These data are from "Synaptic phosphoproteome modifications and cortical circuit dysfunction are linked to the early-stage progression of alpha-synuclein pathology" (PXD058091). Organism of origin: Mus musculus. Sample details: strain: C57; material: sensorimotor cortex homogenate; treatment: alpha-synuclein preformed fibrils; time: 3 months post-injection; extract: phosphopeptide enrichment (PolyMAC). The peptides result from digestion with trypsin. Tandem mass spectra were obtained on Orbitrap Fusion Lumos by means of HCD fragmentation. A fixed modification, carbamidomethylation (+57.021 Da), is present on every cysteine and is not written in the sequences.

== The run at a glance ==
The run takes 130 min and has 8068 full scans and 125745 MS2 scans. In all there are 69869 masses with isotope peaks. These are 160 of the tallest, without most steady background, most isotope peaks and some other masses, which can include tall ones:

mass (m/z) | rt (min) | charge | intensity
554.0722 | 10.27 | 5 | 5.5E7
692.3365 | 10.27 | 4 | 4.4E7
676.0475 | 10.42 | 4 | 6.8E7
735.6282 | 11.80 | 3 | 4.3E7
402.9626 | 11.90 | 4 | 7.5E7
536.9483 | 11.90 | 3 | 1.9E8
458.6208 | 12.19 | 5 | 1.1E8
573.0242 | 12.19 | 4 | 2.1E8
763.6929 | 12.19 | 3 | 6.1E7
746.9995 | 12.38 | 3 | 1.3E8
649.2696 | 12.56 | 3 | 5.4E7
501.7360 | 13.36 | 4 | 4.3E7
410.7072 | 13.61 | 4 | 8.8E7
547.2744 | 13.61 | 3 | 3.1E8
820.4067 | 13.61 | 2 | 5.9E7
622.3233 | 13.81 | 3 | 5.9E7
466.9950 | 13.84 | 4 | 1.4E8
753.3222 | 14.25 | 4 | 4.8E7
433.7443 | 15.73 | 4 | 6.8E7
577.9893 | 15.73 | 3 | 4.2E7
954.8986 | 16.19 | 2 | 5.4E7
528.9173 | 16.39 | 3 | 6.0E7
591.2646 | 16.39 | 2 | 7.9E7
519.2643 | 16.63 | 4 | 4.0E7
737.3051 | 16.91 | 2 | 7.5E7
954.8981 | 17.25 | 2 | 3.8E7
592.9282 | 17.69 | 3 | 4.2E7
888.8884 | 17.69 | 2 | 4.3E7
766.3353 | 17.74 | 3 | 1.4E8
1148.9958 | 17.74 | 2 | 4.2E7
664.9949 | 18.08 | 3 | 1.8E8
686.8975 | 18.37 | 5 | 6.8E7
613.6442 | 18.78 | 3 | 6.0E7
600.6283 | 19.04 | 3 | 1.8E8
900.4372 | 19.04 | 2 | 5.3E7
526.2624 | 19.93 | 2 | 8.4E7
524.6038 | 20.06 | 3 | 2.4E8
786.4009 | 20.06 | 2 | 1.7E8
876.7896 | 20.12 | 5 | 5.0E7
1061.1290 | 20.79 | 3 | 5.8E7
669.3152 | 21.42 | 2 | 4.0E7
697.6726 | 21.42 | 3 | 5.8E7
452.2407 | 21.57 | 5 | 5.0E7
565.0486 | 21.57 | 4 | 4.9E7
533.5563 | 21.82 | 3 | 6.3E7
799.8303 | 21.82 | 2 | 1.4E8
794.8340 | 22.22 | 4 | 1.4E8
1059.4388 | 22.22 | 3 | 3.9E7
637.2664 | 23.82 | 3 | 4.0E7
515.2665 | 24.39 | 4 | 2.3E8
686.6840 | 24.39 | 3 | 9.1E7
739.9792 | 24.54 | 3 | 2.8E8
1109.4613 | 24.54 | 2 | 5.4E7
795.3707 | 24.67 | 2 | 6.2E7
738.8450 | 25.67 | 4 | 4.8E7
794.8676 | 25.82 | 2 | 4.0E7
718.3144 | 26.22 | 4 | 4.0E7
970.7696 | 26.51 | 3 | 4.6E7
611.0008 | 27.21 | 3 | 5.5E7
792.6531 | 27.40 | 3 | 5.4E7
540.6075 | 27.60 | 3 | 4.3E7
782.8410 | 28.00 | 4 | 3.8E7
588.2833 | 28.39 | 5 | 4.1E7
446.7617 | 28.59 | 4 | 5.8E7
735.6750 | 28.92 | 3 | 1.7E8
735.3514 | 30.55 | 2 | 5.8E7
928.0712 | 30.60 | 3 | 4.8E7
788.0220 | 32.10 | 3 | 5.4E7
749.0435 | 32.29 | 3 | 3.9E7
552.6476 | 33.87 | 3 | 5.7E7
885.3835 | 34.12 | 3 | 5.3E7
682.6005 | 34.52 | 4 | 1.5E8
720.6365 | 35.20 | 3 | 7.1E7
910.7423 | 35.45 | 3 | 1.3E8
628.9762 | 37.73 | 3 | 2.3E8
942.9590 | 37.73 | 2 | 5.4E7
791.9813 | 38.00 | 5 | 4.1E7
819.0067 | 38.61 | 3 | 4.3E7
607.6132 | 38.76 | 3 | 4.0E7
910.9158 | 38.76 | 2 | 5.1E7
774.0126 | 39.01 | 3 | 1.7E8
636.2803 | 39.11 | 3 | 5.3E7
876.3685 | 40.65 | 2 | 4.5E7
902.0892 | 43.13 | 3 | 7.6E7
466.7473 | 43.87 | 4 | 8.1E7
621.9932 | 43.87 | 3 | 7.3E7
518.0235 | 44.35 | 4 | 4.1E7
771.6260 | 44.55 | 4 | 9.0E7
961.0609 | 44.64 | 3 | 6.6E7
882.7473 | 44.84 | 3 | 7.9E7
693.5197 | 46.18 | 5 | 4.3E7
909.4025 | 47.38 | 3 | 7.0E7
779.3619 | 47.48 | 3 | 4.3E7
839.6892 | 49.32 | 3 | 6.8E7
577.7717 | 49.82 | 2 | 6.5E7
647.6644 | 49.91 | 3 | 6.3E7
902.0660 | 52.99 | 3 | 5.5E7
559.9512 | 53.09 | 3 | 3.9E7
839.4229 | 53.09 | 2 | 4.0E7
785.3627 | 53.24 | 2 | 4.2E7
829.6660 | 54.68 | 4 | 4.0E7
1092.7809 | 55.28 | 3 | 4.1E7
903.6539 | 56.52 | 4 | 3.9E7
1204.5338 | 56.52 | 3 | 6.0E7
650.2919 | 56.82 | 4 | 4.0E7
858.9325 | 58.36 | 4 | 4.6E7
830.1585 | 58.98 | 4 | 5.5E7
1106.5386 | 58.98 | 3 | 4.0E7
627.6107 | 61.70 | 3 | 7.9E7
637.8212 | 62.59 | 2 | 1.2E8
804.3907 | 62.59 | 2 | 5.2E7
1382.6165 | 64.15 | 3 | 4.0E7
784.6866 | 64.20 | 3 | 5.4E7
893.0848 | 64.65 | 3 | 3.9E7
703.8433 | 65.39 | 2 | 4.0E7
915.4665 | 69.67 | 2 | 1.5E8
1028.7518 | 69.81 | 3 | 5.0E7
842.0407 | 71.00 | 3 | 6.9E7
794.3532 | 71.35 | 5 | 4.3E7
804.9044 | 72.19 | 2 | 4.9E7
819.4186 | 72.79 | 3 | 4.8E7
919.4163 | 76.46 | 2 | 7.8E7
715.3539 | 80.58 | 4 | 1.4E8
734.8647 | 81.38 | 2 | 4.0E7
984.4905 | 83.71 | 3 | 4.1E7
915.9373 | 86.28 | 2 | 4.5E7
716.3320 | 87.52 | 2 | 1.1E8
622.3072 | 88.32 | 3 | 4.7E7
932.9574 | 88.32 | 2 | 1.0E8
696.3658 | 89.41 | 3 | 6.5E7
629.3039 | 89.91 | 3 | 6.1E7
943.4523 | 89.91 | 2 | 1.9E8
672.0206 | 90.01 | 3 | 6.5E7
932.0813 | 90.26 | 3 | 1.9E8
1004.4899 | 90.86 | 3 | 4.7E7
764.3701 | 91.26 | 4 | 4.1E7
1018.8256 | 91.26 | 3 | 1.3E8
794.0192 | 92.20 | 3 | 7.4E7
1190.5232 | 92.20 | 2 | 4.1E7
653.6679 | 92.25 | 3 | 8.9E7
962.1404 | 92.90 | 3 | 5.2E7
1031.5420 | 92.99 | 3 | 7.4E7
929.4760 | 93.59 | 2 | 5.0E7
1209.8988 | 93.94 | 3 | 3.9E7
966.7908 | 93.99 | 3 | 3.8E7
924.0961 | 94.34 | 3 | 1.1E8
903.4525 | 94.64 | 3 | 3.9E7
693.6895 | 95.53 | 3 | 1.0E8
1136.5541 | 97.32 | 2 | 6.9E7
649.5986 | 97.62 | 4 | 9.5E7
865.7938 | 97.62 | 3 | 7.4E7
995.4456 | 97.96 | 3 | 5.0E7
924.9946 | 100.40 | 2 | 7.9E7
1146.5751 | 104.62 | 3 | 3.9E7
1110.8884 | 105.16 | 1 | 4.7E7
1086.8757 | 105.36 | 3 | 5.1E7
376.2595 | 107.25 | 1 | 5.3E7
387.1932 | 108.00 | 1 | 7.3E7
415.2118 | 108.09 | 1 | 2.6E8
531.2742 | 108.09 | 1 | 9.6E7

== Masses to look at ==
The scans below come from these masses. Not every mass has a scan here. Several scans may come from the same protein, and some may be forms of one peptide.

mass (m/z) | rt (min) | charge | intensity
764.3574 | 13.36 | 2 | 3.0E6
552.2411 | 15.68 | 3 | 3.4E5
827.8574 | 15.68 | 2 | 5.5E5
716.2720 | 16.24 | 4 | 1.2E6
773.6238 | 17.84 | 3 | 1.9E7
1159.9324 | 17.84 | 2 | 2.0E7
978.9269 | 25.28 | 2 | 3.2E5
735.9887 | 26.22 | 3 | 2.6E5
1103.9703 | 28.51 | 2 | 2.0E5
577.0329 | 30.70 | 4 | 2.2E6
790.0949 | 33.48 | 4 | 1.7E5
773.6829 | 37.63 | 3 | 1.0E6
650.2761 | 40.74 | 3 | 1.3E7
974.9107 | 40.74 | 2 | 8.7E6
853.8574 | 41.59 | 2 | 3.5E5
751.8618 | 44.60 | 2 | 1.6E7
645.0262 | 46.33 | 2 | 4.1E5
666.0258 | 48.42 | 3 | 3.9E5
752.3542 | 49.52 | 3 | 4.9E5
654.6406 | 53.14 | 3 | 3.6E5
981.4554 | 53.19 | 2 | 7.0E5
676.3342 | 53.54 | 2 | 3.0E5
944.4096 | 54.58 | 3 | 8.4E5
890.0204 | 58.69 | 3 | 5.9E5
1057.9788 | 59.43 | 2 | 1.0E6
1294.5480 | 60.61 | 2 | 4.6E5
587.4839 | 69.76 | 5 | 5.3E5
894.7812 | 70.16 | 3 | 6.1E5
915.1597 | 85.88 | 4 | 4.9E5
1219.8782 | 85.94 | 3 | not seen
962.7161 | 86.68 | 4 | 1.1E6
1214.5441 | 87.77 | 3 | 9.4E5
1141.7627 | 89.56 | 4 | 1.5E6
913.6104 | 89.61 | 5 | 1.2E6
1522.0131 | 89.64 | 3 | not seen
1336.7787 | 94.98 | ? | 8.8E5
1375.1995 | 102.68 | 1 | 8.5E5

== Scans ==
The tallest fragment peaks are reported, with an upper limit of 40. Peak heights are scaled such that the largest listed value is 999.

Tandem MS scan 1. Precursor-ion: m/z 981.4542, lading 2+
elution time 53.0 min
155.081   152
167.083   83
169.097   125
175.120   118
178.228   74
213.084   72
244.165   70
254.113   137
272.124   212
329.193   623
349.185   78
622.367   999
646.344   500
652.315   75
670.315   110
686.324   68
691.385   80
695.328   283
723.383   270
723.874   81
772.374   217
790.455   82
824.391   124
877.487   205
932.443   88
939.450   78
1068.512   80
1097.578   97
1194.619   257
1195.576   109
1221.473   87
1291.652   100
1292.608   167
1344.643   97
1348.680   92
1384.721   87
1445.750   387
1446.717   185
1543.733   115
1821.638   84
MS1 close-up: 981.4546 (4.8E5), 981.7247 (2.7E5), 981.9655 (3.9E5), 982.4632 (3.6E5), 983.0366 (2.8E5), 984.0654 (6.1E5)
Hits: {"STTEPGPPGYSVS[+79.9663]PPVPGR": "98%"}
Source protein: Hepatic and glial cell adhesion molecule (Hepacam, Q640R3)
Peak annotations: y6 622.367; y3 329.193; y13-H3PO4²⁺ 646.344; y15-H3PO4 1445.750; y13²⁺ 695.328; y15-H3PO4²⁺ 723.383; y12-H3PO4 1194.619; y15²⁺ 772.374; b3-H2O 272.124; y9-H3PO4 877.487; y12 1292.608; internal PG 155.081; b9 824.391; y1 175.120; y15 1543.733; b7 670.315; y11-H3PO4 1097.578; y14-H3PO4 1348.680; y8-H3PO4 790.455; y7-H3PO4 691.385; y13-H2O²⁺ 686.324

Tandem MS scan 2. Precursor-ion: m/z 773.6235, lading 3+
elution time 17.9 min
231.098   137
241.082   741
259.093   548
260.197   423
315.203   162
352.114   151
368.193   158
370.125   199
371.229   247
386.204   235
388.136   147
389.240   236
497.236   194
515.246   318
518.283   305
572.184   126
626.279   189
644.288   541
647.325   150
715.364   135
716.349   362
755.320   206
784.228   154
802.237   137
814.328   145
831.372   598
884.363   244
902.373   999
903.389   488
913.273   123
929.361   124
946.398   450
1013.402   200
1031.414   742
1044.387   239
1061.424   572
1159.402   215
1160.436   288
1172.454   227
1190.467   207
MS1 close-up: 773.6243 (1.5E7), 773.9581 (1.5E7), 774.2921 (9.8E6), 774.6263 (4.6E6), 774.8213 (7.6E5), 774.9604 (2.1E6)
Hits: {"KGAEEEEEEEDDDS[+79.9663]EEEIK": "99%"}
Source protein: Dematin (Dmtn, Q9WV69)
Peak annotations: b8 902.373; b9 1031.414; internal EE-H2O 241.082; y7-H3PO4 831.372; y9-H3PO4 1061.424; internal EE 259.093; b6 644.288; y8-H3PO4 946.398; y2 260.197; y6-H3PO4 716.349; b5 515.246; y4 518.283; y3-H2O 371.229; b8-H2O 884.363; y3 389.240; b4 386.204; y9 1159.402; y10-H3PO4 1190.467; b7-H2O 755.320; b9-H2O 1013.402; internal EEE-H2O 370.125; b5-H2O 497.236; b6-H2O 626.279; b4-H2O 368.193; y5 647.325; internal EEE 388.136; y6 814.328; internal EE-CO 231.098

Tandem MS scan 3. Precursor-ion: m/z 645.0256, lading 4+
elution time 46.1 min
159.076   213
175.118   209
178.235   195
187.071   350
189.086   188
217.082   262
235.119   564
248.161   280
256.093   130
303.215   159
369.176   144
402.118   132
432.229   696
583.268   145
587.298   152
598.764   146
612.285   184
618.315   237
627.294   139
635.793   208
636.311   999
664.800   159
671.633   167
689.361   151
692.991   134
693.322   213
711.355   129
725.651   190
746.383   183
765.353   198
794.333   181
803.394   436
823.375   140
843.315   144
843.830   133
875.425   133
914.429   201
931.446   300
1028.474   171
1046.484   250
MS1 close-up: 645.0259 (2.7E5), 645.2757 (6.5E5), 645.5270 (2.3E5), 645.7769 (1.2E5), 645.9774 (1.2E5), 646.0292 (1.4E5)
Hits: {"ADSEYTDKLQHYTSGHMT[+79.9663]PGMK": "30%", "ADSEYTDKLQHYTS[+79.9663]GHMTPGMK": "10%", "ADSEY[+79.9663]TDKLQHYTSGHMTPGMK": "5%", "something else": "55%"}
The fragments leave the site open.
Source protein: Ephrin type-B receptor 2 (Ephb2, P54763), if the peptide is right
Peak annotations (top candidate): y4 432.229; b2 187.071; a2 159.076; b11-H2O²⁺ 635.793; y18³⁺ 725.651; y10-H3PO4 1028.474; y12-H3PO4²⁺ 664.800; b3-H2O 256.093

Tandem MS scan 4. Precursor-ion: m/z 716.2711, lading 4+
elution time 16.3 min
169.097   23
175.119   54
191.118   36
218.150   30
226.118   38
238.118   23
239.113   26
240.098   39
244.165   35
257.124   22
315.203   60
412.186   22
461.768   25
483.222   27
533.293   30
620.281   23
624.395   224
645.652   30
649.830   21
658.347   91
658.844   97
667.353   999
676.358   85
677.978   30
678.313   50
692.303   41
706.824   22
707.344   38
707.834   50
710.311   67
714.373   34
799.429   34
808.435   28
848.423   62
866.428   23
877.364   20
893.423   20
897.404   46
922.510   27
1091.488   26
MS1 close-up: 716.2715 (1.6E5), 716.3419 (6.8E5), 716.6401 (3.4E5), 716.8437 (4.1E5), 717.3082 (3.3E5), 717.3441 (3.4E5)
Hits: {"AFGESSTESDEDEEEGCS[+79.9663]HKHCVR": "30%", "AFGES[+79.9663]STESDEDEEEGCSHKHCVR": "10%", "AFGESSTES[+79.9663]DEDEEEGCSHKHCVR": "10%", "AFGESS[+79.9663]TESDEDEEEGCSHKHCVR": "10%", "something else": "40%"}
The fragments leave the site open.
Source protein: E3 ubiquitin-protein ligase PPP1R11 (Ppp1r11, A5A4Y9), if the peptide is right
Peak annotations (top candidate): y1 175.119; a2 191.118; y14-H3PO4²⁺ 877.364

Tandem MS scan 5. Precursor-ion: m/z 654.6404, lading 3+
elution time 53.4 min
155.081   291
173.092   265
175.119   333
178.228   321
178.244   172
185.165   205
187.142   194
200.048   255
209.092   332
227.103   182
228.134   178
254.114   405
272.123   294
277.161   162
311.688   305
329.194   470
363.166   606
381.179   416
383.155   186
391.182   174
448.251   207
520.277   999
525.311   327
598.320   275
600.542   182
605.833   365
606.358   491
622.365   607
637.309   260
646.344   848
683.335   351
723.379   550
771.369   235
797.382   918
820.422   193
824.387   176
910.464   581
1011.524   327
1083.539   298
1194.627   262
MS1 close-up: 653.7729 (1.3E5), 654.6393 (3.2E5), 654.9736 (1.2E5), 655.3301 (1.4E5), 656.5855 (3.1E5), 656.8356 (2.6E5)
Same neutral mass as scan 1, in a different charge state and at about the same time. Shared peaks include that scan's b9, y1, y3 and y6.
Hits: {"STTEPGPPGYSVS[+79.9663]PPVPGR": "60%", "STTEPGPPGYS[+79.9663]VSPPVPGR": "30%"}
The fragments leave the site open.
Source protein: Hepatic and glial cell adhesion molecule (Hepacam, Q640R3)
Peak annotations (top candidate): y13-H3PO4²⁺ 646.344; y6 622.365; y15-H3PO4²⁺ 723.379; y3 329.194; internal EPGP 381.179; y1 175.119; y5 525.311; y6²⁺ 311.688; b3-H2O 272.123; y12-H3PO4 1194.627; b9 824.387

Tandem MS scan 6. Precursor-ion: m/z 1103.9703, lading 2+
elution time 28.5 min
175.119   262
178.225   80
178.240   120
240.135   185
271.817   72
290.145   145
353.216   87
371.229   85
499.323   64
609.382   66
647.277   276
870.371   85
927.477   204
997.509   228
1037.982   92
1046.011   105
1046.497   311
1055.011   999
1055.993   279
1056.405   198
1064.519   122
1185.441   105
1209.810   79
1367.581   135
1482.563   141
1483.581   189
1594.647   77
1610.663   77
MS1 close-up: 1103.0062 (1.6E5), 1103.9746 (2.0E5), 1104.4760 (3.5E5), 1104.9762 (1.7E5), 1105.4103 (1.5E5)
Hits: {"KLEKQN[+0.9840]S[+79.9663]LEYMDQNDDR": "80%", "KLEKQ[+0.9840]NS[+79.9663]LEYMDQNDDR": "5%", "something else": "15%"}
Source protein: Hepatic and glial cell adhesion molecule (Hepacam, Q640R3)
Peak annotations (top candidate): y5 647.277; y1 175.119; y8 1056.405; y2 290.145; y9 1185.441; b3-H2O 353.216; b3 371.229; b4 499.323

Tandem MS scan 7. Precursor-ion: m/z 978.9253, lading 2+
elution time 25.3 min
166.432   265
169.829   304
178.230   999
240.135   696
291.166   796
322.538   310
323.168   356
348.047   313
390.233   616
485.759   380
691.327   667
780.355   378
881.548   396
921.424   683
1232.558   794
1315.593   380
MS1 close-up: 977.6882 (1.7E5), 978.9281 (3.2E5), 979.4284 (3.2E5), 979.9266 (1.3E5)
Hits: {"EKGQTT[+79.9663]PDTEVADDVGSK": "70%", "EKGQT[+79.9663]TPDTEVADDVGSK": "20%"}
The fragments leave the site open.
Source protein: Dystrophin-related protein 2 (Drp2, Q05AA6)
Peak annotations (top candidate): y3 291.166; y12 1232.558; b2-H2O 240.135; y7 691.327; y4 390.233; y13-H3PO4 1315.593

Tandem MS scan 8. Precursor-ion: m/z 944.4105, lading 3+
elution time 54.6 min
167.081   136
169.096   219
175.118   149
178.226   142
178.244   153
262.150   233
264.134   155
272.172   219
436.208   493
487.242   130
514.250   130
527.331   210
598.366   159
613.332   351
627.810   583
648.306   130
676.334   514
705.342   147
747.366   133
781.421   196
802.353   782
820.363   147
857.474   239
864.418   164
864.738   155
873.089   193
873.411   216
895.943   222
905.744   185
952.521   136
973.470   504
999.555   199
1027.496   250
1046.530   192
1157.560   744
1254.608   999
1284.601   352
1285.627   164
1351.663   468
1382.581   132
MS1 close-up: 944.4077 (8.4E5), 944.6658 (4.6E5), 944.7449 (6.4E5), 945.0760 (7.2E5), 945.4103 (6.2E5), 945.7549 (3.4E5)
Hits: {"SRECSLS[+79.9663]PKSTS[+79.9663]PPPSPEVWAESR": "30%", "S[+79.9663]RECSLSPKSTS[+79.9663]PPPSPEVWAESR": "20%", "SRECSLS[+79.9663]PKS[+79.9663]TSPPPSPEVWAESR": "10%", "SRECS[+79.9663]LSPKSTS[+79.9663]PPPSPEVWAESR": "10%", "something else": "30%"}
The fragments leave the site open.
Source protein: Dematin (Dmtn, Q9WV69), if the peptide is right
Peak annotations (top candidate): y11 1254.608; b7-H3PO4 802.353; y10 1157.560; y11²⁺ 627.810; y12²⁺ 676.334; y8 973.470; y12 1351.663; b9-H3PO4 1027.496; y2 262.150; y1 175.118; y6 747.366; b12-H3PO4 1382.581; y8²⁺ 487.242; y5 648.306; b9-H3PO4²⁺ 514.250

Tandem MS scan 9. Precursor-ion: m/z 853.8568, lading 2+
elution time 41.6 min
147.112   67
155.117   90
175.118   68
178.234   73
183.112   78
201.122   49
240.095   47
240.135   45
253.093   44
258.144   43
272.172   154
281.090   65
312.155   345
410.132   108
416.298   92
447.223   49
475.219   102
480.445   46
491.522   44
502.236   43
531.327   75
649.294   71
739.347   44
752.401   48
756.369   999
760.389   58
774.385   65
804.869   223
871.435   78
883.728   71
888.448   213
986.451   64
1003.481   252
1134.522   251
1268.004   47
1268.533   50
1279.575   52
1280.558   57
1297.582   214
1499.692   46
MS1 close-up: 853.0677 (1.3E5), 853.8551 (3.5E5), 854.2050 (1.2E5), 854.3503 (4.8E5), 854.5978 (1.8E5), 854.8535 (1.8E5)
Hits: {"S[+79.9663]LEYMDQNDDRLK": "99%"}
Source protein: Hepatic and glial cell adhesion molecule (Hepacam, Q640R3)
Peak annotations: b3-H3PO4 312.155; y8 1003.481; y9 1134.522; parent-H3PO4²⁺ 804.869; y10 1297.582; y7 888.448; b3 410.132; b4-H3PO4 475.219; y3 416.298; y7-NH3 871.435; b2-H3PO4 183.112; y4 531.327; y10²⁺ 649.294; y1 147.112; b2 281.090; y8-NH3 986.451; y6 760.389; y10-NH3 1280.558; y10-H2O 1279.575; a2 253.093; y8²⁺ 502.236

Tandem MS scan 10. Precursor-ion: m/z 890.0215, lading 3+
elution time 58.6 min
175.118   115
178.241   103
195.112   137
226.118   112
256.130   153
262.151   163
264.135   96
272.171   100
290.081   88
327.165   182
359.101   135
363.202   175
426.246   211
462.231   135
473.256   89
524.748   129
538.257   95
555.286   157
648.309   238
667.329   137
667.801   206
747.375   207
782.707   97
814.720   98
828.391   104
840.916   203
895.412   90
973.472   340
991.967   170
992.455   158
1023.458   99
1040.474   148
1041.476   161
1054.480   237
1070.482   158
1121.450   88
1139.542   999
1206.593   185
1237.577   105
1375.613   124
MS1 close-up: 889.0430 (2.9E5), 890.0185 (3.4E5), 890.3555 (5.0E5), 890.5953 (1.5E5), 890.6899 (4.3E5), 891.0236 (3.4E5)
Hits: {"ECSLS[+79.9663]PKSTS[+79.9663]PPPS[+79.9663]PEVWAESR": "40%", "ECS[+79.9663]LSPKSTS[+79.9663]PPPS[+79.9663]PEVWAESR": "10%", "ECS[+79.9663]LS[+79.9663]PKSTSPPPS[+79.9663]PEVWAESR": "10%", "ECSLS[+79.9663]PKS[+79.9663]TSPPPS[+79.9663]PEVWAESR": "10%", "something else": "30%"}
The fragments leave the site open.
Source protein: Dematin (Dmtn, Q9WV69), if the peptide is right
Peak annotations (top candidate): y10-H3PO4 1139.542; y8 973.472; y5 648.309; y6 747.375; y11²⁺ 667.801; y2 262.151; y12-H3PO4²⁺ 667.329; internal PP 195.112; y4 462.231; b3-H2O 359.101; y1 175.118; b2 290.081

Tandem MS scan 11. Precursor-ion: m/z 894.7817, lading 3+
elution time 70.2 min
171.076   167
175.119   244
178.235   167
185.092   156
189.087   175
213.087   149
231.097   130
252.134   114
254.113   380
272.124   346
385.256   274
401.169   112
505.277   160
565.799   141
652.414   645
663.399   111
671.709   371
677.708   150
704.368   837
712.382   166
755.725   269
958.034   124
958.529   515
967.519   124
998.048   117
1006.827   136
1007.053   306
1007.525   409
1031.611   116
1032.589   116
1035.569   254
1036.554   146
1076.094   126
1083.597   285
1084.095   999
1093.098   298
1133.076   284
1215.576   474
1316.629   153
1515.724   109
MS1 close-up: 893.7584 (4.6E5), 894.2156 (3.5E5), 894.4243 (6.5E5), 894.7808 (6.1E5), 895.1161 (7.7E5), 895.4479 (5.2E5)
Hits: {"STTEPGPPGYSVS[+79.9663]PPVPGRSPGLPIR": "30%", "STTEPGPPGYSVSPPVPGRS[+79.9663]PGLPIR": "25%", "something else": "45%"}
The fragments leave the site open.
Source protein: Hepatic and glial cell adhesion molecule (Hepacam, Q640R3), if the peptide is right
Peak annotations (top candidate): y6 652.414; b3-H2O 272.124; y22-H3PO4²⁺ 1083.597; y3 385.256; y1 175.119; b2 189.087; b2-H2O 171.076; y19-H3PO4²⁺ 958.034; y10-NH3 1032.589; y10-H2O 1031.611; internal PGP 252.134; b4-H2O 401.169; y13-NH3²⁺ 663.399

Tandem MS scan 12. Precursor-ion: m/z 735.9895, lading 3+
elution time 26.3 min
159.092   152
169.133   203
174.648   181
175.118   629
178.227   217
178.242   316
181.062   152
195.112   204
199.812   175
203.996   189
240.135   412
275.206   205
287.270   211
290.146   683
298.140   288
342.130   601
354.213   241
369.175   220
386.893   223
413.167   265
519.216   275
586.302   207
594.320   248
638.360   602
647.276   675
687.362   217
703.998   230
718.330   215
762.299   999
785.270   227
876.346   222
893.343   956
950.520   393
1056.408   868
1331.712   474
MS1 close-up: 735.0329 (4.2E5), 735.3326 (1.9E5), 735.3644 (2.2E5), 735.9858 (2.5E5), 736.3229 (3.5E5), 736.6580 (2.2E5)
Hits: {"KLEKQNS[+79.9663]LEYMDQNDDR": "90%"}
Source protein: Hepatic and glial cell adhesion molecule (Hepacam, Q640R3)
Peak annotations: y6 762.299; y7 893.343; y8 1056.408; y2 290.146; y5 647.276; y1 175.118; y4 519.216

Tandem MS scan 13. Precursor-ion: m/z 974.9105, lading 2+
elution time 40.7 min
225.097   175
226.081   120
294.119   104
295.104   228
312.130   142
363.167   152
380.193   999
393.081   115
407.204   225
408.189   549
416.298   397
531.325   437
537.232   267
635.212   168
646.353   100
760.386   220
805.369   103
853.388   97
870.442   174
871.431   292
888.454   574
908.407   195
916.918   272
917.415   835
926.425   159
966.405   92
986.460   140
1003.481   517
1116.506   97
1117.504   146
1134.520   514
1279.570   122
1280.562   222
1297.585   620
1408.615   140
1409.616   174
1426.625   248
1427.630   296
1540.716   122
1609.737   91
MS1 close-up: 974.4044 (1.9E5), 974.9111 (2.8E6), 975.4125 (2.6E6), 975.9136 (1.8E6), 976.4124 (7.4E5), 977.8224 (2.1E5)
Compared with scan 9, the neutral mass is about 242.11 Da heavier. The peaks in common include scan 9's y3, y4, y7, y8, y9 and y10.
Hits: {"QNS[+79.9663]LEYMDQNDDRLK": "99%"}
Source protein: Hepatic and glial cell adhesion molecule (Hepacam, Q640R3)
Peak annotations: y10 1297.585; y7 888.454; y8 1003.481; y9 1134.520; y4 531.325; y3 416.298; y11 M+1 1427.630; y7-NH3 871.431; y11 1426.625; y10-NH3 1280.562; b2-H2O 225.097; y11-H2O M+1 1409.616; y7-H2O 870.442; b5-NH3 635.212; y9-NH3 1117.504; b3-H3PO4 312.130; y11-H2O 1408.615; y8-NH3 986.460; y10-H2O 1279.570; b2-NH3 226.081; b3-NH3 393.081; y5 646.353; y9-H2O 1116.506; parent-NH3²⁺ 966.405

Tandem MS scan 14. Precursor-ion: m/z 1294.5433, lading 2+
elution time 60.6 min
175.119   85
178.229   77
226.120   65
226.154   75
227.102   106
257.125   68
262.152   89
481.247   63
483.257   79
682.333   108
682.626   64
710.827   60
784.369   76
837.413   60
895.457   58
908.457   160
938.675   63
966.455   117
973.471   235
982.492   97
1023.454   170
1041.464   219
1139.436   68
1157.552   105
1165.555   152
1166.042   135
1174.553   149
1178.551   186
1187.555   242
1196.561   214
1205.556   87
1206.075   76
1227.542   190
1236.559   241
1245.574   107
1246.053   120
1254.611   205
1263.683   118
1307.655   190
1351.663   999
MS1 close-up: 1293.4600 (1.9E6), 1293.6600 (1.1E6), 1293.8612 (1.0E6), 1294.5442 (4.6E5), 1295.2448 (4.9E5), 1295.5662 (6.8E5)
Hits: {"ECSLS[+79.9663]PKSTS[+79.9663]PPPSPEVWAESR": "45%", "ECS[+79.9663]LSPKSTS[+79.9663]PPPSPEVWAESR": "20%", "ECSLS[+79.9663]PKS[+79.9663]TSPPPSPEVWAESR": "10%", "something else": "25%"}
The fragments leave the site open.
Source protein: Dematin (Dmtn, Q9WV69), if the peptide is right
Peak annotations (top candidate): y12 1351.663; y8 973.471; y11 1254.611; y17²⁺ 966.455; parent-H3PO4²⁺ 1245.574; y10 1157.552; y2 262.152; y1 175.119; b7-H3PO4 784.369; b10-H3PO4 1139.436

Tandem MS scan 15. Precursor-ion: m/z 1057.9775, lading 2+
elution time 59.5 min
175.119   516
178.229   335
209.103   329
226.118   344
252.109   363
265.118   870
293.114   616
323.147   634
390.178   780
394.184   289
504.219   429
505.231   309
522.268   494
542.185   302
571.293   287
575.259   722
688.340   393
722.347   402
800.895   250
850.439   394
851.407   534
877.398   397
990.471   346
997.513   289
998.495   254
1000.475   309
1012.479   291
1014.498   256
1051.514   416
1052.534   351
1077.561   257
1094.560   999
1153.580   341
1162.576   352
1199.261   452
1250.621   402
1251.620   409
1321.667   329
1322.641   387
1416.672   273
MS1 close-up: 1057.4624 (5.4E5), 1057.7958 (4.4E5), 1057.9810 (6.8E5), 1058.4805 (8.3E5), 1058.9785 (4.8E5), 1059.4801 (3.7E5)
Hits: {"YEGSGDGGAAAQSLYIANHAY": "90%"}
Source protein: Fructose-bisphosphate aldolase C (Aldoc, P05063)
Peak annotations: a2 265.118; y3 390.178; y5 575.259; internal ANH 323.147; b2 293.114; y7 851.407; y4 504.219; y9 1051.514; y11 M+1 1251.620; y11 1250.621; y6 688.340; y12 1321.667; internal ANHA 394.184

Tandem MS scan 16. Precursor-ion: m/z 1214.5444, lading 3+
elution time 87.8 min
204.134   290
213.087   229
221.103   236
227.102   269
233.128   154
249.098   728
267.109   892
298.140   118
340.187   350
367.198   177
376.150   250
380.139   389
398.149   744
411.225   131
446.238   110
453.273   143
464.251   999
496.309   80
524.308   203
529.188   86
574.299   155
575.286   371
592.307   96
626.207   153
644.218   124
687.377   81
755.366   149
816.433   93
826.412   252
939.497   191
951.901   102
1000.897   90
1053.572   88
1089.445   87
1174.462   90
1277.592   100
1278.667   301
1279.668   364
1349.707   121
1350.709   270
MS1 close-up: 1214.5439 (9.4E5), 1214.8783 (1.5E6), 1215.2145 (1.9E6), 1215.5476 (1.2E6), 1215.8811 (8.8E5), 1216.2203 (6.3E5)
Hits: {"EHMMDGVTTRTFCGT[+79.9663]PDYIAPEIIAYQPYGK": "55%", "EHMMDGVT[+79.9663]TRTFCGTPDYIAPEIIAYQPYGK": "10%", "EHMMDGVTTRT[+79.9663]FCGTPDYIAPEIIAYQPYGK": "10%", "EHMMDGVTT[+79.9663]RTFCGTPDYIAPEIIAYQPYGK": "10%", "something else": "15%"}
The fragments leave the site open.
Source protein: Protein kinase C alpha type (Prkca, P20444)
Peak annotations (top candidate): y4 464.251; b2 267.109; b3 398.149; b2-H2O 249.098; b3-H2O 380.139; y5-NH3 575.286; y11 M+1 1279.668; internal PEI 340.187; y11 1278.667; y2 204.134; internal PE 227.102; y7 826.412; internal PDY 376.150; internal PD 213.087; internal PEIIA 524.308; y8 939.497; y3 367.198; b5-H2O 626.207; y6 755.366; internal PEII 453.273; internal IAPE 411.225; b5 644.218; y12 1349.707; internal APE 298.140; y4-H2O 446.238; y5 592.307; b4 529.188

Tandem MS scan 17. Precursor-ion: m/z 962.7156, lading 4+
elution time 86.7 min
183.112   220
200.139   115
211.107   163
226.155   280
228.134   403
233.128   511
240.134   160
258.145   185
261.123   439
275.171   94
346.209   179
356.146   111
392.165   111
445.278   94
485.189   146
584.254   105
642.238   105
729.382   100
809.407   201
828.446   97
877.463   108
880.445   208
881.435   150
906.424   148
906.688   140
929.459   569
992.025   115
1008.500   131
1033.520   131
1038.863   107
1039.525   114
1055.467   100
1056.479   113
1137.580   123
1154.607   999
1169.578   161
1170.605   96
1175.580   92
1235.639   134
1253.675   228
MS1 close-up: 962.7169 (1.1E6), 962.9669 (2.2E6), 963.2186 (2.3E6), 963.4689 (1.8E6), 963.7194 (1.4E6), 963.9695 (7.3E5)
Hits: {"INPYMSS[+79.9663]PCHIEMILTEKEQIVPKPEEEVAQK": "40%", "INPYMS[+79.9663]SPCHIEMILTEKEQIVPKPEEEVAQK": "10%", "something else": "50%"}
The fragments leave the site open.
Source protein: Large ribosomal subunit protein uL22 (Rpl17, Q9CPR4), if the peptide is right
Peak annotations (top candidate): y10 1154.607; y8 929.459; internal PY-CO 233.128; internal PY 261.123; b2 228.134; internal PK 226.155; y11 1253.675; y2-NH3 258.145; y3 346.209; b2-NH3 211.107; internal PEEE 485.189; y10-NH3 1137.580; a2 200.139; internal PYM 392.165; internal PEE 356.146; internal PEEEV 584.254; y2 275.171; y4 445.278

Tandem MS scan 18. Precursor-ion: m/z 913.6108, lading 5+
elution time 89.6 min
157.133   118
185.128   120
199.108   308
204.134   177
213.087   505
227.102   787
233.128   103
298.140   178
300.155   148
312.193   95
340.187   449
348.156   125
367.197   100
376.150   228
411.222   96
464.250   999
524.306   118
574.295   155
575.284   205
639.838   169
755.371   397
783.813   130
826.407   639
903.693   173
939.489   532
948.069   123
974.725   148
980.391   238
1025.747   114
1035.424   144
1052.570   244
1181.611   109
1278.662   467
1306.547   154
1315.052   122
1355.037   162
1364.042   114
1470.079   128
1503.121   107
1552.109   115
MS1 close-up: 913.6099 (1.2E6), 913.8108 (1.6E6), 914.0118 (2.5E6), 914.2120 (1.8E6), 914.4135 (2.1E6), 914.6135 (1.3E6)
Hits: {"IADFGMCKEHMMDGVTTRTFCGT[+79.9663]PDYIAPEIIAYQPYGK": "30%", "IADFGMCKEHMMDGVT[+79.9663]TRTFCGTPDYIAPEIIAYQPYGK": "20%", "IADFGMCKEHMMDGVTTRT[+79.9663]FCGTPDYIAPEIIAYQPYGK": "20%", "IADFGMCKEHMMDGVTT[+79.9663]RTFCGTPDYIAPEIIAYQPYGK": "20%"}
The fragments leave the site open.
Source protein: Protein kinase C alpha type (Prkca, P20444)
Peak annotations (top candidate): y4 464.250; internal PE 227.102; y7 826.407; y8 939.489; internal PD 213.087; y11 1278.662; internal PEI 340.187; y6 755.371; internal PE-CO 199.108; y9 1052.570; b25³⁺ 980.391; internal PDY 376.150; y5-NH3 575.284; internal APE 298.140; y2 204.134; y11²⁺ 639.838; b23-H2O²⁺ 1355.037; b3 300.155; b9-NH3 1035.424; b13²⁺ 783.813; b25²⁺ 1470.079; b23-H3PO4²⁺ 1315.052; b2 185.128; internal PEIIA 524.306; a2 157.133; b23²⁺ 1364.042; y10 1181.611; y3 367.197; internal IAPE 411.222

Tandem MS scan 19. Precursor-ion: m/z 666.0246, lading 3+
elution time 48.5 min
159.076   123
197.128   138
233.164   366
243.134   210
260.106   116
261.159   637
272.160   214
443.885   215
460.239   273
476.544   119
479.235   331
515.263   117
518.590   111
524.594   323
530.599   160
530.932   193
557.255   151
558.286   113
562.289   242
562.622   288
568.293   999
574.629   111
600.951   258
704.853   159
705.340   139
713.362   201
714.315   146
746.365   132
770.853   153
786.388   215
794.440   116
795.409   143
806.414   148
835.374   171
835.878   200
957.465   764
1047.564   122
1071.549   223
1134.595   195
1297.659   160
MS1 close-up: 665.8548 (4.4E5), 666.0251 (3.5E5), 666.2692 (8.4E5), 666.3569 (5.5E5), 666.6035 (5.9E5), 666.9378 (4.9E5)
Hits: {"SALLSVQYSSTSSDKPVVK": "90%"}
Source protein: Hepatic and glial cell adhesion molecule (Hepacam, Q640R3)
Peak annotations: b3 272.160; y13²⁺ 713.362; y11 1134.595; y12 1297.659; y13-NH3²⁺ 704.853; y15²⁺ 806.414; b2 159.076; y10 1047.564

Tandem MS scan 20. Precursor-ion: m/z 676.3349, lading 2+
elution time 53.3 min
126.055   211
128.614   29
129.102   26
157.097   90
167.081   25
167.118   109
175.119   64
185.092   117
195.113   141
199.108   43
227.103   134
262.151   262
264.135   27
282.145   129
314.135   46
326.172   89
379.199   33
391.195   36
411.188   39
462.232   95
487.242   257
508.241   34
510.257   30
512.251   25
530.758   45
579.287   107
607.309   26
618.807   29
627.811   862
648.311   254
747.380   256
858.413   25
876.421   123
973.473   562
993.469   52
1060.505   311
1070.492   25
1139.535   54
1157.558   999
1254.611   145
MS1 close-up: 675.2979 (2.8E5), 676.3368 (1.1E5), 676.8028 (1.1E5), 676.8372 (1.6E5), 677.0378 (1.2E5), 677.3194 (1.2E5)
Hits: {"PPPSPEVWAESR": "99%"}
Source protein: Dematin (Dmtn, Q9WV69)
Peak annotations: y10 1157.558; y11²⁺ 627.811; y8 973.473; y9 1060.505; y2 262.151; y8²⁺ 487.242; y6 747.380; y5 648.311; y11 1254.611; b2 195.113; internal PE 227.103; internal PPS 282.145; y7 876.421; internal PS 185.092; a2 167.118; y10²⁺ 579.287; y4 462.232; internal PS-CO 157.097; internal PEV 326.172; y1 175.119; internal SPE 314.135; y9²⁺ 530.758; internal PE-CO 199.108; internal PSPE 411.188; y3 391.195; internal PPSPE 508.241; b4 379.199; internal PSPEV 510.257; y11-H2O²⁺ 618.807; internal PPS-H2O 264.135; internal PPSPEV 607.309; internal PEVW 512.251; y7-H2O 858.413; internal PS-H2O 167.081

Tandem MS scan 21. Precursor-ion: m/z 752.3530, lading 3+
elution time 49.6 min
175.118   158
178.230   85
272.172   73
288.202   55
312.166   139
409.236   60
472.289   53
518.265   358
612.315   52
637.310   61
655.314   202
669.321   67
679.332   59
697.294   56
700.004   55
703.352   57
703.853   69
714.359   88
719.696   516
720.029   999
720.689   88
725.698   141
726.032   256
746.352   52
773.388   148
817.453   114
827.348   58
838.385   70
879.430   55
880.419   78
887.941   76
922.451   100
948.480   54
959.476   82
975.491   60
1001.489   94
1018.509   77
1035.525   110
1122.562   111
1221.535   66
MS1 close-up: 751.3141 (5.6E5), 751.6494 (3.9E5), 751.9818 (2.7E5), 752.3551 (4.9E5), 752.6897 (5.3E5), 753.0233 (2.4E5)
Hits: {"S[+79.9663]ARSVEGPGGLEPSLDEYRR": "50%", "SARS[+79.9663]VEGPGGLEPSLDEYRR": "35%"}
The fragments leave the site open.
Source protein: Protein FAM171A2 (Fam171a2, A2A699)
Peak annotations (top candidate): parent-H3PO4³⁺ M+1 720.029; parent-H3PO4³⁺ 719.696; y8²⁺ 518.265; y1 175.118; y14²⁺ 773.388; y4²⁺ 312.166; b12-H3PO4 1122.562; y8 1035.525; y17-NH3²⁺ 922.451; b10-H3PO4 880.419; b6-H3PO4 612.315; parent-H2O³⁺ 746.352

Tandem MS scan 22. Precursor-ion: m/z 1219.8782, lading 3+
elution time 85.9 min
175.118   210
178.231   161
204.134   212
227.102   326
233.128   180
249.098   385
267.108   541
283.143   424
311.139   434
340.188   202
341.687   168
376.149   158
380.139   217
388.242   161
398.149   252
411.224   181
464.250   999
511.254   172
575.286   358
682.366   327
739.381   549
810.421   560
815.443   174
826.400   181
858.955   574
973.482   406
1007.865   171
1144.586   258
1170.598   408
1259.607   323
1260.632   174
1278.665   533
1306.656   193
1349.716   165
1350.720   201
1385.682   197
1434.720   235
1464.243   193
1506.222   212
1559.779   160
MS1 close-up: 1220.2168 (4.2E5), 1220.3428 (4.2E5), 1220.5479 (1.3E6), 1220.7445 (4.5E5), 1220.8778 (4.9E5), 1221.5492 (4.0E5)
Hits: {"EHMM[+15.9949]DGVTTRTFCGT[+79.9663]PDYIAPEIIAYQPYGK": "30%", "EHMM[+15.9949]DGVTTRTFCGTPDY[+79.9663]IAPEIIAYQPYGK": "15%", "EHMM[+15.9949]DGVT[+79.9663]TRTFCGTPDYIAPEIIAYQPYGK": "5%", "EHMM[+15.9949]DGVTTRT[+79.9663]FCGTPDYIAPEIIAYQPYGK": "5%", "something else": "45%"}
The fragments leave the site open.
Source protein: Protein kinase C alpha type (Prkca, P20444), if the peptide is right
Peak annotations (top candidate): y4 464.250; b2 267.108; y11 1278.665; b2-H2O 249.098; y5-NH3 575.286; b3 398.149; b3-H2O 380.139; y2 204.134; internal PEI 340.188; y12 M+1 1350.720; internal IAPE 411.224; y7 826.400; y12 1349.716; internal PDY 376.149

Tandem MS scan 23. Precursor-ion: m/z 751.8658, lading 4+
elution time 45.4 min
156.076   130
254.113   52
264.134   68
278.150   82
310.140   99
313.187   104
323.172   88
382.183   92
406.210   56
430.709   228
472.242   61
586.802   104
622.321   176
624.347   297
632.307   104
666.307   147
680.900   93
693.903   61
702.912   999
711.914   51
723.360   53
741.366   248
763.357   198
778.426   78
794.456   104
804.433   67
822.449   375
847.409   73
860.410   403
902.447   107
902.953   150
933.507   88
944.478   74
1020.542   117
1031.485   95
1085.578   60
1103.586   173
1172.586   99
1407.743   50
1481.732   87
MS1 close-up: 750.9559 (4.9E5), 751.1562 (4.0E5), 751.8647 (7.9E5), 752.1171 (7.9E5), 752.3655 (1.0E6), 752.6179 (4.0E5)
Hits: {"RPTTPAPTPTT[+79.9663]PPQPPDPSKPPPGPMQH": "85%", "something else": "15%"}
Source protein: E3 ubiquitin-protein ligase PPP1R11 (Ppp1r11, A5A4Y9)
Peak annotations: y8 860.410; b8 822.449; b6 624.347; y14²⁺ 741.366; y8²⁺ 430.709; y7 763.357; internal PPDPSK 622.321; b11-H3PO4 1103.586; y17²⁺ M+1 902.953; y6 666.307; y1 156.076; b10 1020.542; y17²⁺ 902.447; internal PPQPPD 632.307; a8 794.456; internal PSK 313.187; y11²⁺ 586.802; internal PPD 310.140; y11 1172.586; y7²⁺ 382.183; internal PPQ 323.172; y14 1481.732; b8-H2O 804.433

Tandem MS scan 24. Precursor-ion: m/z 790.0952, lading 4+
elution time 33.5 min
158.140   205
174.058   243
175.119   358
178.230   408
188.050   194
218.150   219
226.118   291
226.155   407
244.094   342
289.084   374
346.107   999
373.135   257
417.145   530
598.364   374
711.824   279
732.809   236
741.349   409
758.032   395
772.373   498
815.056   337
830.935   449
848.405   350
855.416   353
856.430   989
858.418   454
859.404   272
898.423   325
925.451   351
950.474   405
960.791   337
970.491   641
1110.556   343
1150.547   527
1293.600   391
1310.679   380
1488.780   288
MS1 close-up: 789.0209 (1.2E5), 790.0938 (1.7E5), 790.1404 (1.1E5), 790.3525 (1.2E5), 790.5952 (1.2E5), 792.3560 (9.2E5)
Hits: no reliable match

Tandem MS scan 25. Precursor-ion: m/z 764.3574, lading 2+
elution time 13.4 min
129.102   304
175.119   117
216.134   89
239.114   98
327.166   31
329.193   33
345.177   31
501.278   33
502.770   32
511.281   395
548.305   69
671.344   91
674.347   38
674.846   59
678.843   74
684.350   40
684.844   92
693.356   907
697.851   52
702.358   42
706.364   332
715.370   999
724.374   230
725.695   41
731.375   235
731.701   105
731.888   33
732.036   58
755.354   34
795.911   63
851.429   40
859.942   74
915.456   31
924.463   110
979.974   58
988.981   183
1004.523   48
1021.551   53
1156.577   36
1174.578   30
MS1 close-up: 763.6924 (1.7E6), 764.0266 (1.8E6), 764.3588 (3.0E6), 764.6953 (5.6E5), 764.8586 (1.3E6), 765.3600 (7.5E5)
Hits: {"THTS[+79.9663]PPRAPSSPGR": "80%", "THT[+79.9663]SPPRAPSSPGR": "5%", "something else": "15%"}
The fragments leave the site open.
Source protein: Hepatic and glial cell adhesion molecule (Hepacam, Q640R3)
Peak annotations (top candidate): parent-H3PO4²⁺ 715.370; y10²⁺ 511.281; y1 175.119; b2 239.114; y7 671.344; y10 1021.551; y10-NH3 1004.523; parent-H2O²⁺ 755.354; y3 329.193; y10-NH3²⁺ 502.770

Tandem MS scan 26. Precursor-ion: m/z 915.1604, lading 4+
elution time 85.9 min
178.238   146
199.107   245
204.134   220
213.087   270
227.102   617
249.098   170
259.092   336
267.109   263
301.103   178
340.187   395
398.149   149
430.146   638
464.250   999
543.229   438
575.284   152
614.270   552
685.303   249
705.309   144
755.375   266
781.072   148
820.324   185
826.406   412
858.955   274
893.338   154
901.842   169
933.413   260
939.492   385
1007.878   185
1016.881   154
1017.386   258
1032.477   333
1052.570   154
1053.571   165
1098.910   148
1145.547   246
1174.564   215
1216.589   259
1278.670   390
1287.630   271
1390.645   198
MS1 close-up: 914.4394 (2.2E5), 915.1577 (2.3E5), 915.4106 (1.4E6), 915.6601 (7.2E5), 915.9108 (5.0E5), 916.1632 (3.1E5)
Hits: {"EHMM[+15.9949]DGVTTRTFCGT[+79.9663]PDYIAPEIIAYQPYGK": "55%", "EHMM[+15.9949]DGVT[+79.9663]TRTFCGTPDYIAPEIIAYQPYGK": "10%", "EHMM[+15.9949]DGVTT[+79.9663]RTFCGTPDYIAPEIIAYQPYGK": "10%", "EHMM[+15.9949]DGVTTRT[+79.9663]FCGTPDYIAPEIIAYQPYGK": "5%", "something else": "20%"}
The fragments leave the site open.
Source protein: Protein kinase C alpha type (Prkca, P20444), if the peptide is right
Peak annotations (top candidate): y4 464.250; y7 826.406; internal PEI 340.187; y11 1278.670; y8 939.492; y6 755.375; b2 267.109; b17²⁺ M+1 1017.386; y2 204.134; b17-H2O²⁺ 1007.878; b2-H2O 249.098; b15-H2O²⁺ 901.842; y9 M+1 1053.571; y9 1052.570; b17²⁺ 1016.881; y5-NH3 575.284; b3 398.149

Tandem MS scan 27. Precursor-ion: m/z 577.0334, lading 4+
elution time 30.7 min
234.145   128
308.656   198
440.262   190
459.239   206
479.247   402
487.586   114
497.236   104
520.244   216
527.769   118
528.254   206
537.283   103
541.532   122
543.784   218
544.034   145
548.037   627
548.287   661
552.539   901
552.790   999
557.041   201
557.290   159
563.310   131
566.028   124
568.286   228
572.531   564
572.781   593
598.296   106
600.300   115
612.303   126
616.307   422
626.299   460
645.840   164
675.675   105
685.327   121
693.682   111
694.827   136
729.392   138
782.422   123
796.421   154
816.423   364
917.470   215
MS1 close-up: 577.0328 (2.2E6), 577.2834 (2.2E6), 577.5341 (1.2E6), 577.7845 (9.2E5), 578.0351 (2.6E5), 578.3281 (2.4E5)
Hits: {"T[+79.9663]RSLPDRTPFHTSLHSGTSK": "45%", "TRS[+79.9663]LPDRTPFHTSLHSGTSK": "35%", "TRSLPDRT[+79.9663]PFHTSLHSGTSK": "10%"}
The fragments leave the site open.
Source protein: Dematin (Dmtn, Q9WV69)
Peak annotations (top candidate): parent-H3PO4⁴⁺ M+1 552.790; parent-H3PO4⁴⁺ 552.539; parent-NH3⁴⁺ 572.781; parent-H2O⁴⁺ 572.531; b10²⁺ 626.299; y6 616.307; y5 479.247; y8 816.423; y9 917.470; y9²⁺ 459.239; y6²⁺ 308.656; b4-H3PO4 440.262; b11-H3PO4²⁺ 645.840; b14-H3PO4²⁺ 796.421; y7 729.392; b11²⁺ 694.827; y2 234.145; y10²⁺ 527.769; y6-H2O 598.296; b12³⁺ 497.236

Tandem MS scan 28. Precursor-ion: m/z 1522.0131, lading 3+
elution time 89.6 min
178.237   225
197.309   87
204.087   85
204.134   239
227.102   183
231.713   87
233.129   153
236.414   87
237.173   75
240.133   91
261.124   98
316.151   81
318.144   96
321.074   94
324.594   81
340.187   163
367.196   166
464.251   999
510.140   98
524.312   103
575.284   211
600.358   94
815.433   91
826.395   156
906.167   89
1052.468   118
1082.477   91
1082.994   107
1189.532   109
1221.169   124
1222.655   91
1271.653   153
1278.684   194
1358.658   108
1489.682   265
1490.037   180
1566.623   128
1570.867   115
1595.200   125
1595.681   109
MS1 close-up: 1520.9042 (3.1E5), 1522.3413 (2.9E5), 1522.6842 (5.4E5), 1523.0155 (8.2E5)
Hits: {"IADFGMCKEHMMDGVTTRTFCGT[+79.9663]PDYIAPEIIAYQPYGK": "25%", "IADFGMCKEHMMDGVTTRT[+79.9663]FCGTPDYIAPEIIAYQPYGK": "15%", "IADFGMCKEHMMDGVT[+79.9663]TRTFCGTPDYIAPEIIAYQPYGK": "10%", "IADFGMCKEHMMDGVTT[+79.9663]RTFCGTPDYIAPEIIAYQPYGK": "10%", "something else": "40%"}
The fragments leave the site open.
Source protein: Protein kinase C alpha type (Prkca, P20444), if the peptide is right
Peak annotations (top candidate): y4 464.251; y2 204.134; y5-NH3 575.284; y11 1278.684; internal PE 227.102; y3 367.196; internal PEI 340.187; y7 826.395; internal PY-CO 233.129; b13 1566.623; b9 1052.468; b10 1189.532; internal PEIIA 524.312; internal PY 261.124; internal PYG 318.144; b19-H2O²⁺ 1082.477

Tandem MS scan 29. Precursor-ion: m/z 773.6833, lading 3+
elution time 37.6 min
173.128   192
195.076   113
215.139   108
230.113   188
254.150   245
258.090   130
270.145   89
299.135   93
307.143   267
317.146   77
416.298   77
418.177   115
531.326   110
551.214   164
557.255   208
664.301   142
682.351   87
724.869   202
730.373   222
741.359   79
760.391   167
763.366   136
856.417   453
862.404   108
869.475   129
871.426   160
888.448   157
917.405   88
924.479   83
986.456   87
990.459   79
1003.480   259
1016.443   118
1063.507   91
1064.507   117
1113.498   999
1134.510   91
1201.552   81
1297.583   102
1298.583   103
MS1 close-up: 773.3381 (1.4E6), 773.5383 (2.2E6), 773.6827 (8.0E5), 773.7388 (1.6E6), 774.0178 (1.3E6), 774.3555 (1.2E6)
Against scan 13, this peptide measures about 370.22 Da heavier. Recurring here: scan 13's y3, y4, y7, y8, y9 and y10.
Hits: {"LEKQNS[+79.9663]LEYMDQNDDRLK": "90%"}
Source protein: Hepatic and glial cell adhesion molecule (Hepacam, Q640R3)
Peak annotations: y8 1003.480; y6 760.391; y7-NH3 871.426; y7 888.448; y4 531.326; a2 215.139; y10 M+1 1298.583; y10 1297.583; y9 1134.510; y8-NH3 986.456; b6-H3PO4 682.351; b8-H3PO4 924.479; y3 416.298

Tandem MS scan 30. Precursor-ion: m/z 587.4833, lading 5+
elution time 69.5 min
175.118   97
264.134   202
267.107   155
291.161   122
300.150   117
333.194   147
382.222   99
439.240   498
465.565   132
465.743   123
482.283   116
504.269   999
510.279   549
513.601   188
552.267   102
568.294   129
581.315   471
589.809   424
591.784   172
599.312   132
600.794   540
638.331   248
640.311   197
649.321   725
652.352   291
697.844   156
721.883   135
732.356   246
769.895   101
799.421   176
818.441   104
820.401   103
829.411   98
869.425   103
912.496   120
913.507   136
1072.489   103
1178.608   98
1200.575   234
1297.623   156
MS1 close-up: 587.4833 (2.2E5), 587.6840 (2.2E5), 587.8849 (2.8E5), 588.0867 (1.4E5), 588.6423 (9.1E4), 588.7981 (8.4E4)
Hits: {"RGPAGAAAFLHEPPS[+79.9663]PPPSFDHYLGHK": "99%"}
Source protein: Protein FAM171A2 (Fam171a2, A2A699)
Peak annotations: y11²⁺ 649.321; b6 510.279; y10²⁺ 600.794; b5 439.240; b7 581.315; b12²⁺ 589.809; b8 652.352; b13²⁺ 638.331; y13-H3PO4²⁺ 732.356; y10 1200.575; y11-H2O²⁺ 640.311; b9 799.421; y10-H2O²⁺ 591.784; y12²⁺ 697.844; y11 1297.623; internal HE 267.107; b10 M+1 913.507; y12³⁺ 465.565; b7²⁺ 291.161; b10 912.496; a6 482.283; y7 869.425; y9²⁺ 552.267; b16-H3PO4²⁺ 769.895; b4 382.222; y15-H3PO4²⁺ 829.411; b12 1178.608

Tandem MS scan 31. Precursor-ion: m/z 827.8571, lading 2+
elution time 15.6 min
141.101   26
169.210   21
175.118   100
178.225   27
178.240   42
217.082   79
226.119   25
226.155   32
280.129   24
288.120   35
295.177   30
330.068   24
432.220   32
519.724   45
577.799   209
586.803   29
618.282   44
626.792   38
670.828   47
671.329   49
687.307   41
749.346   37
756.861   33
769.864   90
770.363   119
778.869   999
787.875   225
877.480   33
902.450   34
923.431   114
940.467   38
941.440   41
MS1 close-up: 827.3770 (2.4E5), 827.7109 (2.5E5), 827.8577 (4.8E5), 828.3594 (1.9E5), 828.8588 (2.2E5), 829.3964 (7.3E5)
Hits: {"SEADTLPRS[+79.9663]GEQER": "95%"}
Source protein: Hepatic and glial cell adhesion molecule (Hepacam, Q640R3)
Peak annotations: parent-H3PO4²⁺ 778.869; y10-H3PO4²⁺ 577.799; y1 175.118; b2 217.082; y12-H3PO4²⁺ M+1 671.329; y12-H3PO4²⁺ 670.828; y8²⁺ 519.724; y5 618.282; y6-H3PO4 687.307; y8-H3PO4 940.467; y10²⁺ 626.792; b3 288.120; y3 432.220

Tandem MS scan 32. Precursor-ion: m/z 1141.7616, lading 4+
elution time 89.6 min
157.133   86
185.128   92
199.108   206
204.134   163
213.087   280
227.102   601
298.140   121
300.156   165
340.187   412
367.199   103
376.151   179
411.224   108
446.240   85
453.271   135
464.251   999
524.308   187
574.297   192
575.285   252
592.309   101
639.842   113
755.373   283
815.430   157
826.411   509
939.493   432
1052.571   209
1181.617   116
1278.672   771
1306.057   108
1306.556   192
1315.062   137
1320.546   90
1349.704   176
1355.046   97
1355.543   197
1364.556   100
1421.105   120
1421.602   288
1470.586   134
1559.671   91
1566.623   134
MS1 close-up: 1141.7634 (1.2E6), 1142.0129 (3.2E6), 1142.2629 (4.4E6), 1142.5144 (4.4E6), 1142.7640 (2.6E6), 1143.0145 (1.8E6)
Hits: {"IADFGMCKEHMMDGVTTRTFCGT[+79.9663]PDYIAPEIIAYQPYGK": "45%", "IADFGMCKEHMMDGVT[+79.9663]TRTFCGTPDYIAPEIIAYQPYGK": "15%", "IADFGMCKEHMMDGVTTRT[+79.9663]FCGTPDYIAPEIIAYQPYGK": "15%", "IADFGMCKEHMMDGVTT[+79.9663]RTFCGTPDYIAPEIIAYQPYGK": "15%"}
The fragments leave the site open.
Source protein: Protein kinase C alpha type (Prkca, P20444)
Peak annotations (top candidate): y4 464.251; y11 1278.672; internal PE 227.102; y7 826.411; y8 939.493; internal PEI 340.187; b25-H3PO4²⁺ M+1 1421.602; y6 755.373; internal PD 213.087; y5-NH3 575.285; y9 1052.571; internal PE-CO 199.108; b23-NH3²⁺ 1355.543; internal PEIIA 524.308; internal PDY 376.151; y12 1349.704; b3 300.156; y2 204.134; b23-H3PO4²⁺ 1315.062; internal PEII 453.271; b13 1566.623; internal APE 298.140; b25-H3PO4²⁺ 1421.105; y10 1181.617; y11²⁺ 639.842; internal IAPE 411.224; y3 367.199; y5 592.309; b23-H2O²⁺ 1355.046; b2 185.128; b11 1320.546; a2 157.133; y4-H2O 446.240

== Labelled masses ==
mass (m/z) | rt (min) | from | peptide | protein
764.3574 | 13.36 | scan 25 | THTS[+79.9663]PPRAPSSPGR (site uncertain) | Hepacam
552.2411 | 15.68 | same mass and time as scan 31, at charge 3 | SEADTLPRS[+79.9663]GEQER | Hepacam
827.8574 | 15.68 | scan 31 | SEADTLPRS[+79.9663]GEQER | Hepacam
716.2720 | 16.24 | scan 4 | AFGESSTESDEDEEEGCS[+79.9663]HKHCVR (only a guess) | Ppp1r11, if the peptide is right
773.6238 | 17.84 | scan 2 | KGAEEEEEEEDDDS[+79.9663]EEEIK | Dmtn
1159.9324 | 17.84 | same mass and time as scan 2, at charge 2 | KGAEEEEEEEDDDS[+79.9663]EEEIK | Dmtn
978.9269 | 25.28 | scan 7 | EKGQTT[+79.9663]PDTEVADDVGSK (site uncertain) | Drp2
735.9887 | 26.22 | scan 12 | KLEKQNS[+79.9663]LEYMDQNDDR | Hepacam
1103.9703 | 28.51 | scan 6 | KLEKQN[+0.9840]S[+79.9663]LEYMDQNDDR (uncertain) | Hepacam
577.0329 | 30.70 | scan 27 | T[+79.9663]RSLPDRTPFHTSLHSGTSK (site uncertain) | Dmtn
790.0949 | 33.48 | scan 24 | unknown | -
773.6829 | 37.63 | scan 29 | LEKQNS[+79.9663]LEYMDQNDDRLK | Hepacam
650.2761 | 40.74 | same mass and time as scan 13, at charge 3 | QNS[+79.9663]LEYMDQNDDRLK | Hepacam
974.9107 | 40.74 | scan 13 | QNS[+79.9663]LEYMDQNDDRLK | Hepacam
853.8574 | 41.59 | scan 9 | S[+79.9663]LEYMDQNDDRLK | Hepacam
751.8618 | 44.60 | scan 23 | RPTTPAPTPTT[+79.9663]PPQPPDPSKPPPGPMQH | Ppp1r11
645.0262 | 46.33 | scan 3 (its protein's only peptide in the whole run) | ADSEYTDKLQHYTSGHMT[+79.9663]PGMK (only a guess) | Ephb2, if the peptide is right (rests on one peptide)
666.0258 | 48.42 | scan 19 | SALLSVQYSSTSSDKPVVK | Hepacam
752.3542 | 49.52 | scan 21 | S[+79.9663]ARSVEGPGGLEPSLDEYRR (site uncertain) | Fam171a2
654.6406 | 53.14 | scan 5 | STTEPGPPGYSVS[+79.9663]PPVPGR (site uncertain) | Hepacam
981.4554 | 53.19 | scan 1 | STTEPGPPGYSVS[+79.9663]PPVPGR | Hepacam
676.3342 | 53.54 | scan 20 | PPPSPEVWAESR | Dmtn
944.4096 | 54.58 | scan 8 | SRECSLS[+79.9663]PKSTS[+79.9663]PPPSPEVWAESR (only a guess) | Dmtn, if the peptide is right
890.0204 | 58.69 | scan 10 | ECSLS[+79.9663]PKSTS[+79.9663]PPPS[+79.9663]PEVWAESR (only a guess) | Dmtn, if the peptide is right
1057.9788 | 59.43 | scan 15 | YEGSGDGGAAAQSLYIANHAY | Aldoc
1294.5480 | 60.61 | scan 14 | ECSLS[+79.9663]PKSTS[+79.9663]PPPSPEVWAESR (only a guess) | Dmtn, if the peptide is right
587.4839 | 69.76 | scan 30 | RGPAGAAAFLHEPPS[+79.9663]PPPSFDHYLGHK | Fam171a2
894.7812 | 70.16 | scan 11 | STTEPGPPGYSVS[+79.9663]PPVPGRSPGLPIR (only a guess) | Hepacam, if the peptide is right
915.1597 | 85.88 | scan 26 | EHMM[+15.9949]DGVTTRTFCGT[+79.9663]PDYIAPEIIAYQPYGK (uncertain) | Prkca, if the peptide is right
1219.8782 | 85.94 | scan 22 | EHMM[+15.9949]DGVTTRTFCGT[+79.9663]PDYIAPEIIAYQPYGK (only a guess) | Prkca, if the peptide is right
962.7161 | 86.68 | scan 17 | INPYMSS[+79.9663]PCHIEMILTEKEQIVPKPEEEVAQK (only a guess) | Rpl17, if the peptide is right
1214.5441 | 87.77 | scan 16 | EHMMDGVTTRTFCGT[+79.9663]PDYIAPEIIAYQPYGK (site uncertain) | Prkca
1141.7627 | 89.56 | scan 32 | IADFGMCKEHMMDGVTTRTFCGT[+79.9663]PDYIAPEIIAYQPYGK (site uncertain) | Prkca
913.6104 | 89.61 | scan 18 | IADFGMCKEHMMDGVTTRTFCGT[+79.9663]PDYIAPEIIAYQPYGK (site uncertain) | Prkca
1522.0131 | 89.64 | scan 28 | IADFGMCKEHMMDGVTTRTFCGT[+79.9663]PDYIAPEIIAYQPYGK (only a guess) | Prkca, if the peptide is right
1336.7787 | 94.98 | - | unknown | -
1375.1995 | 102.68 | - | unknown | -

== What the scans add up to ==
- Scans 1, 5, 6, 9, 12, 13, 19, 25, 29 and 31: 8 peptides of Hepatic and glial cell adhesion molecule (Hepacam, Q640R3). These scans cover residues 50-68, 274-306, 333-351 and 376-389 of its 418 residues. Scan 11 may belong here too.
- Scans 2, 20 and 27: 3 peptides of Dematin (Dmtn, Q9WV69). These scans cover residues 93-104, 213-231 and 267-286 of its 405 residues. Scans 8, 10 and 14 may belong here too.
- Scans 16, 18 and 32: 2 peptides of Protein kinase C alpha type (Prkca, P20444). These scans cover residues 479-517 of its 672 residues. Scans 22, 26 and 28 may belong here too.
- Scans 21 and 30: 2 peptides of Protein FAM171A2 (Fam171a2, A2A699). These scans cover residues 442-487 of its 822 residues.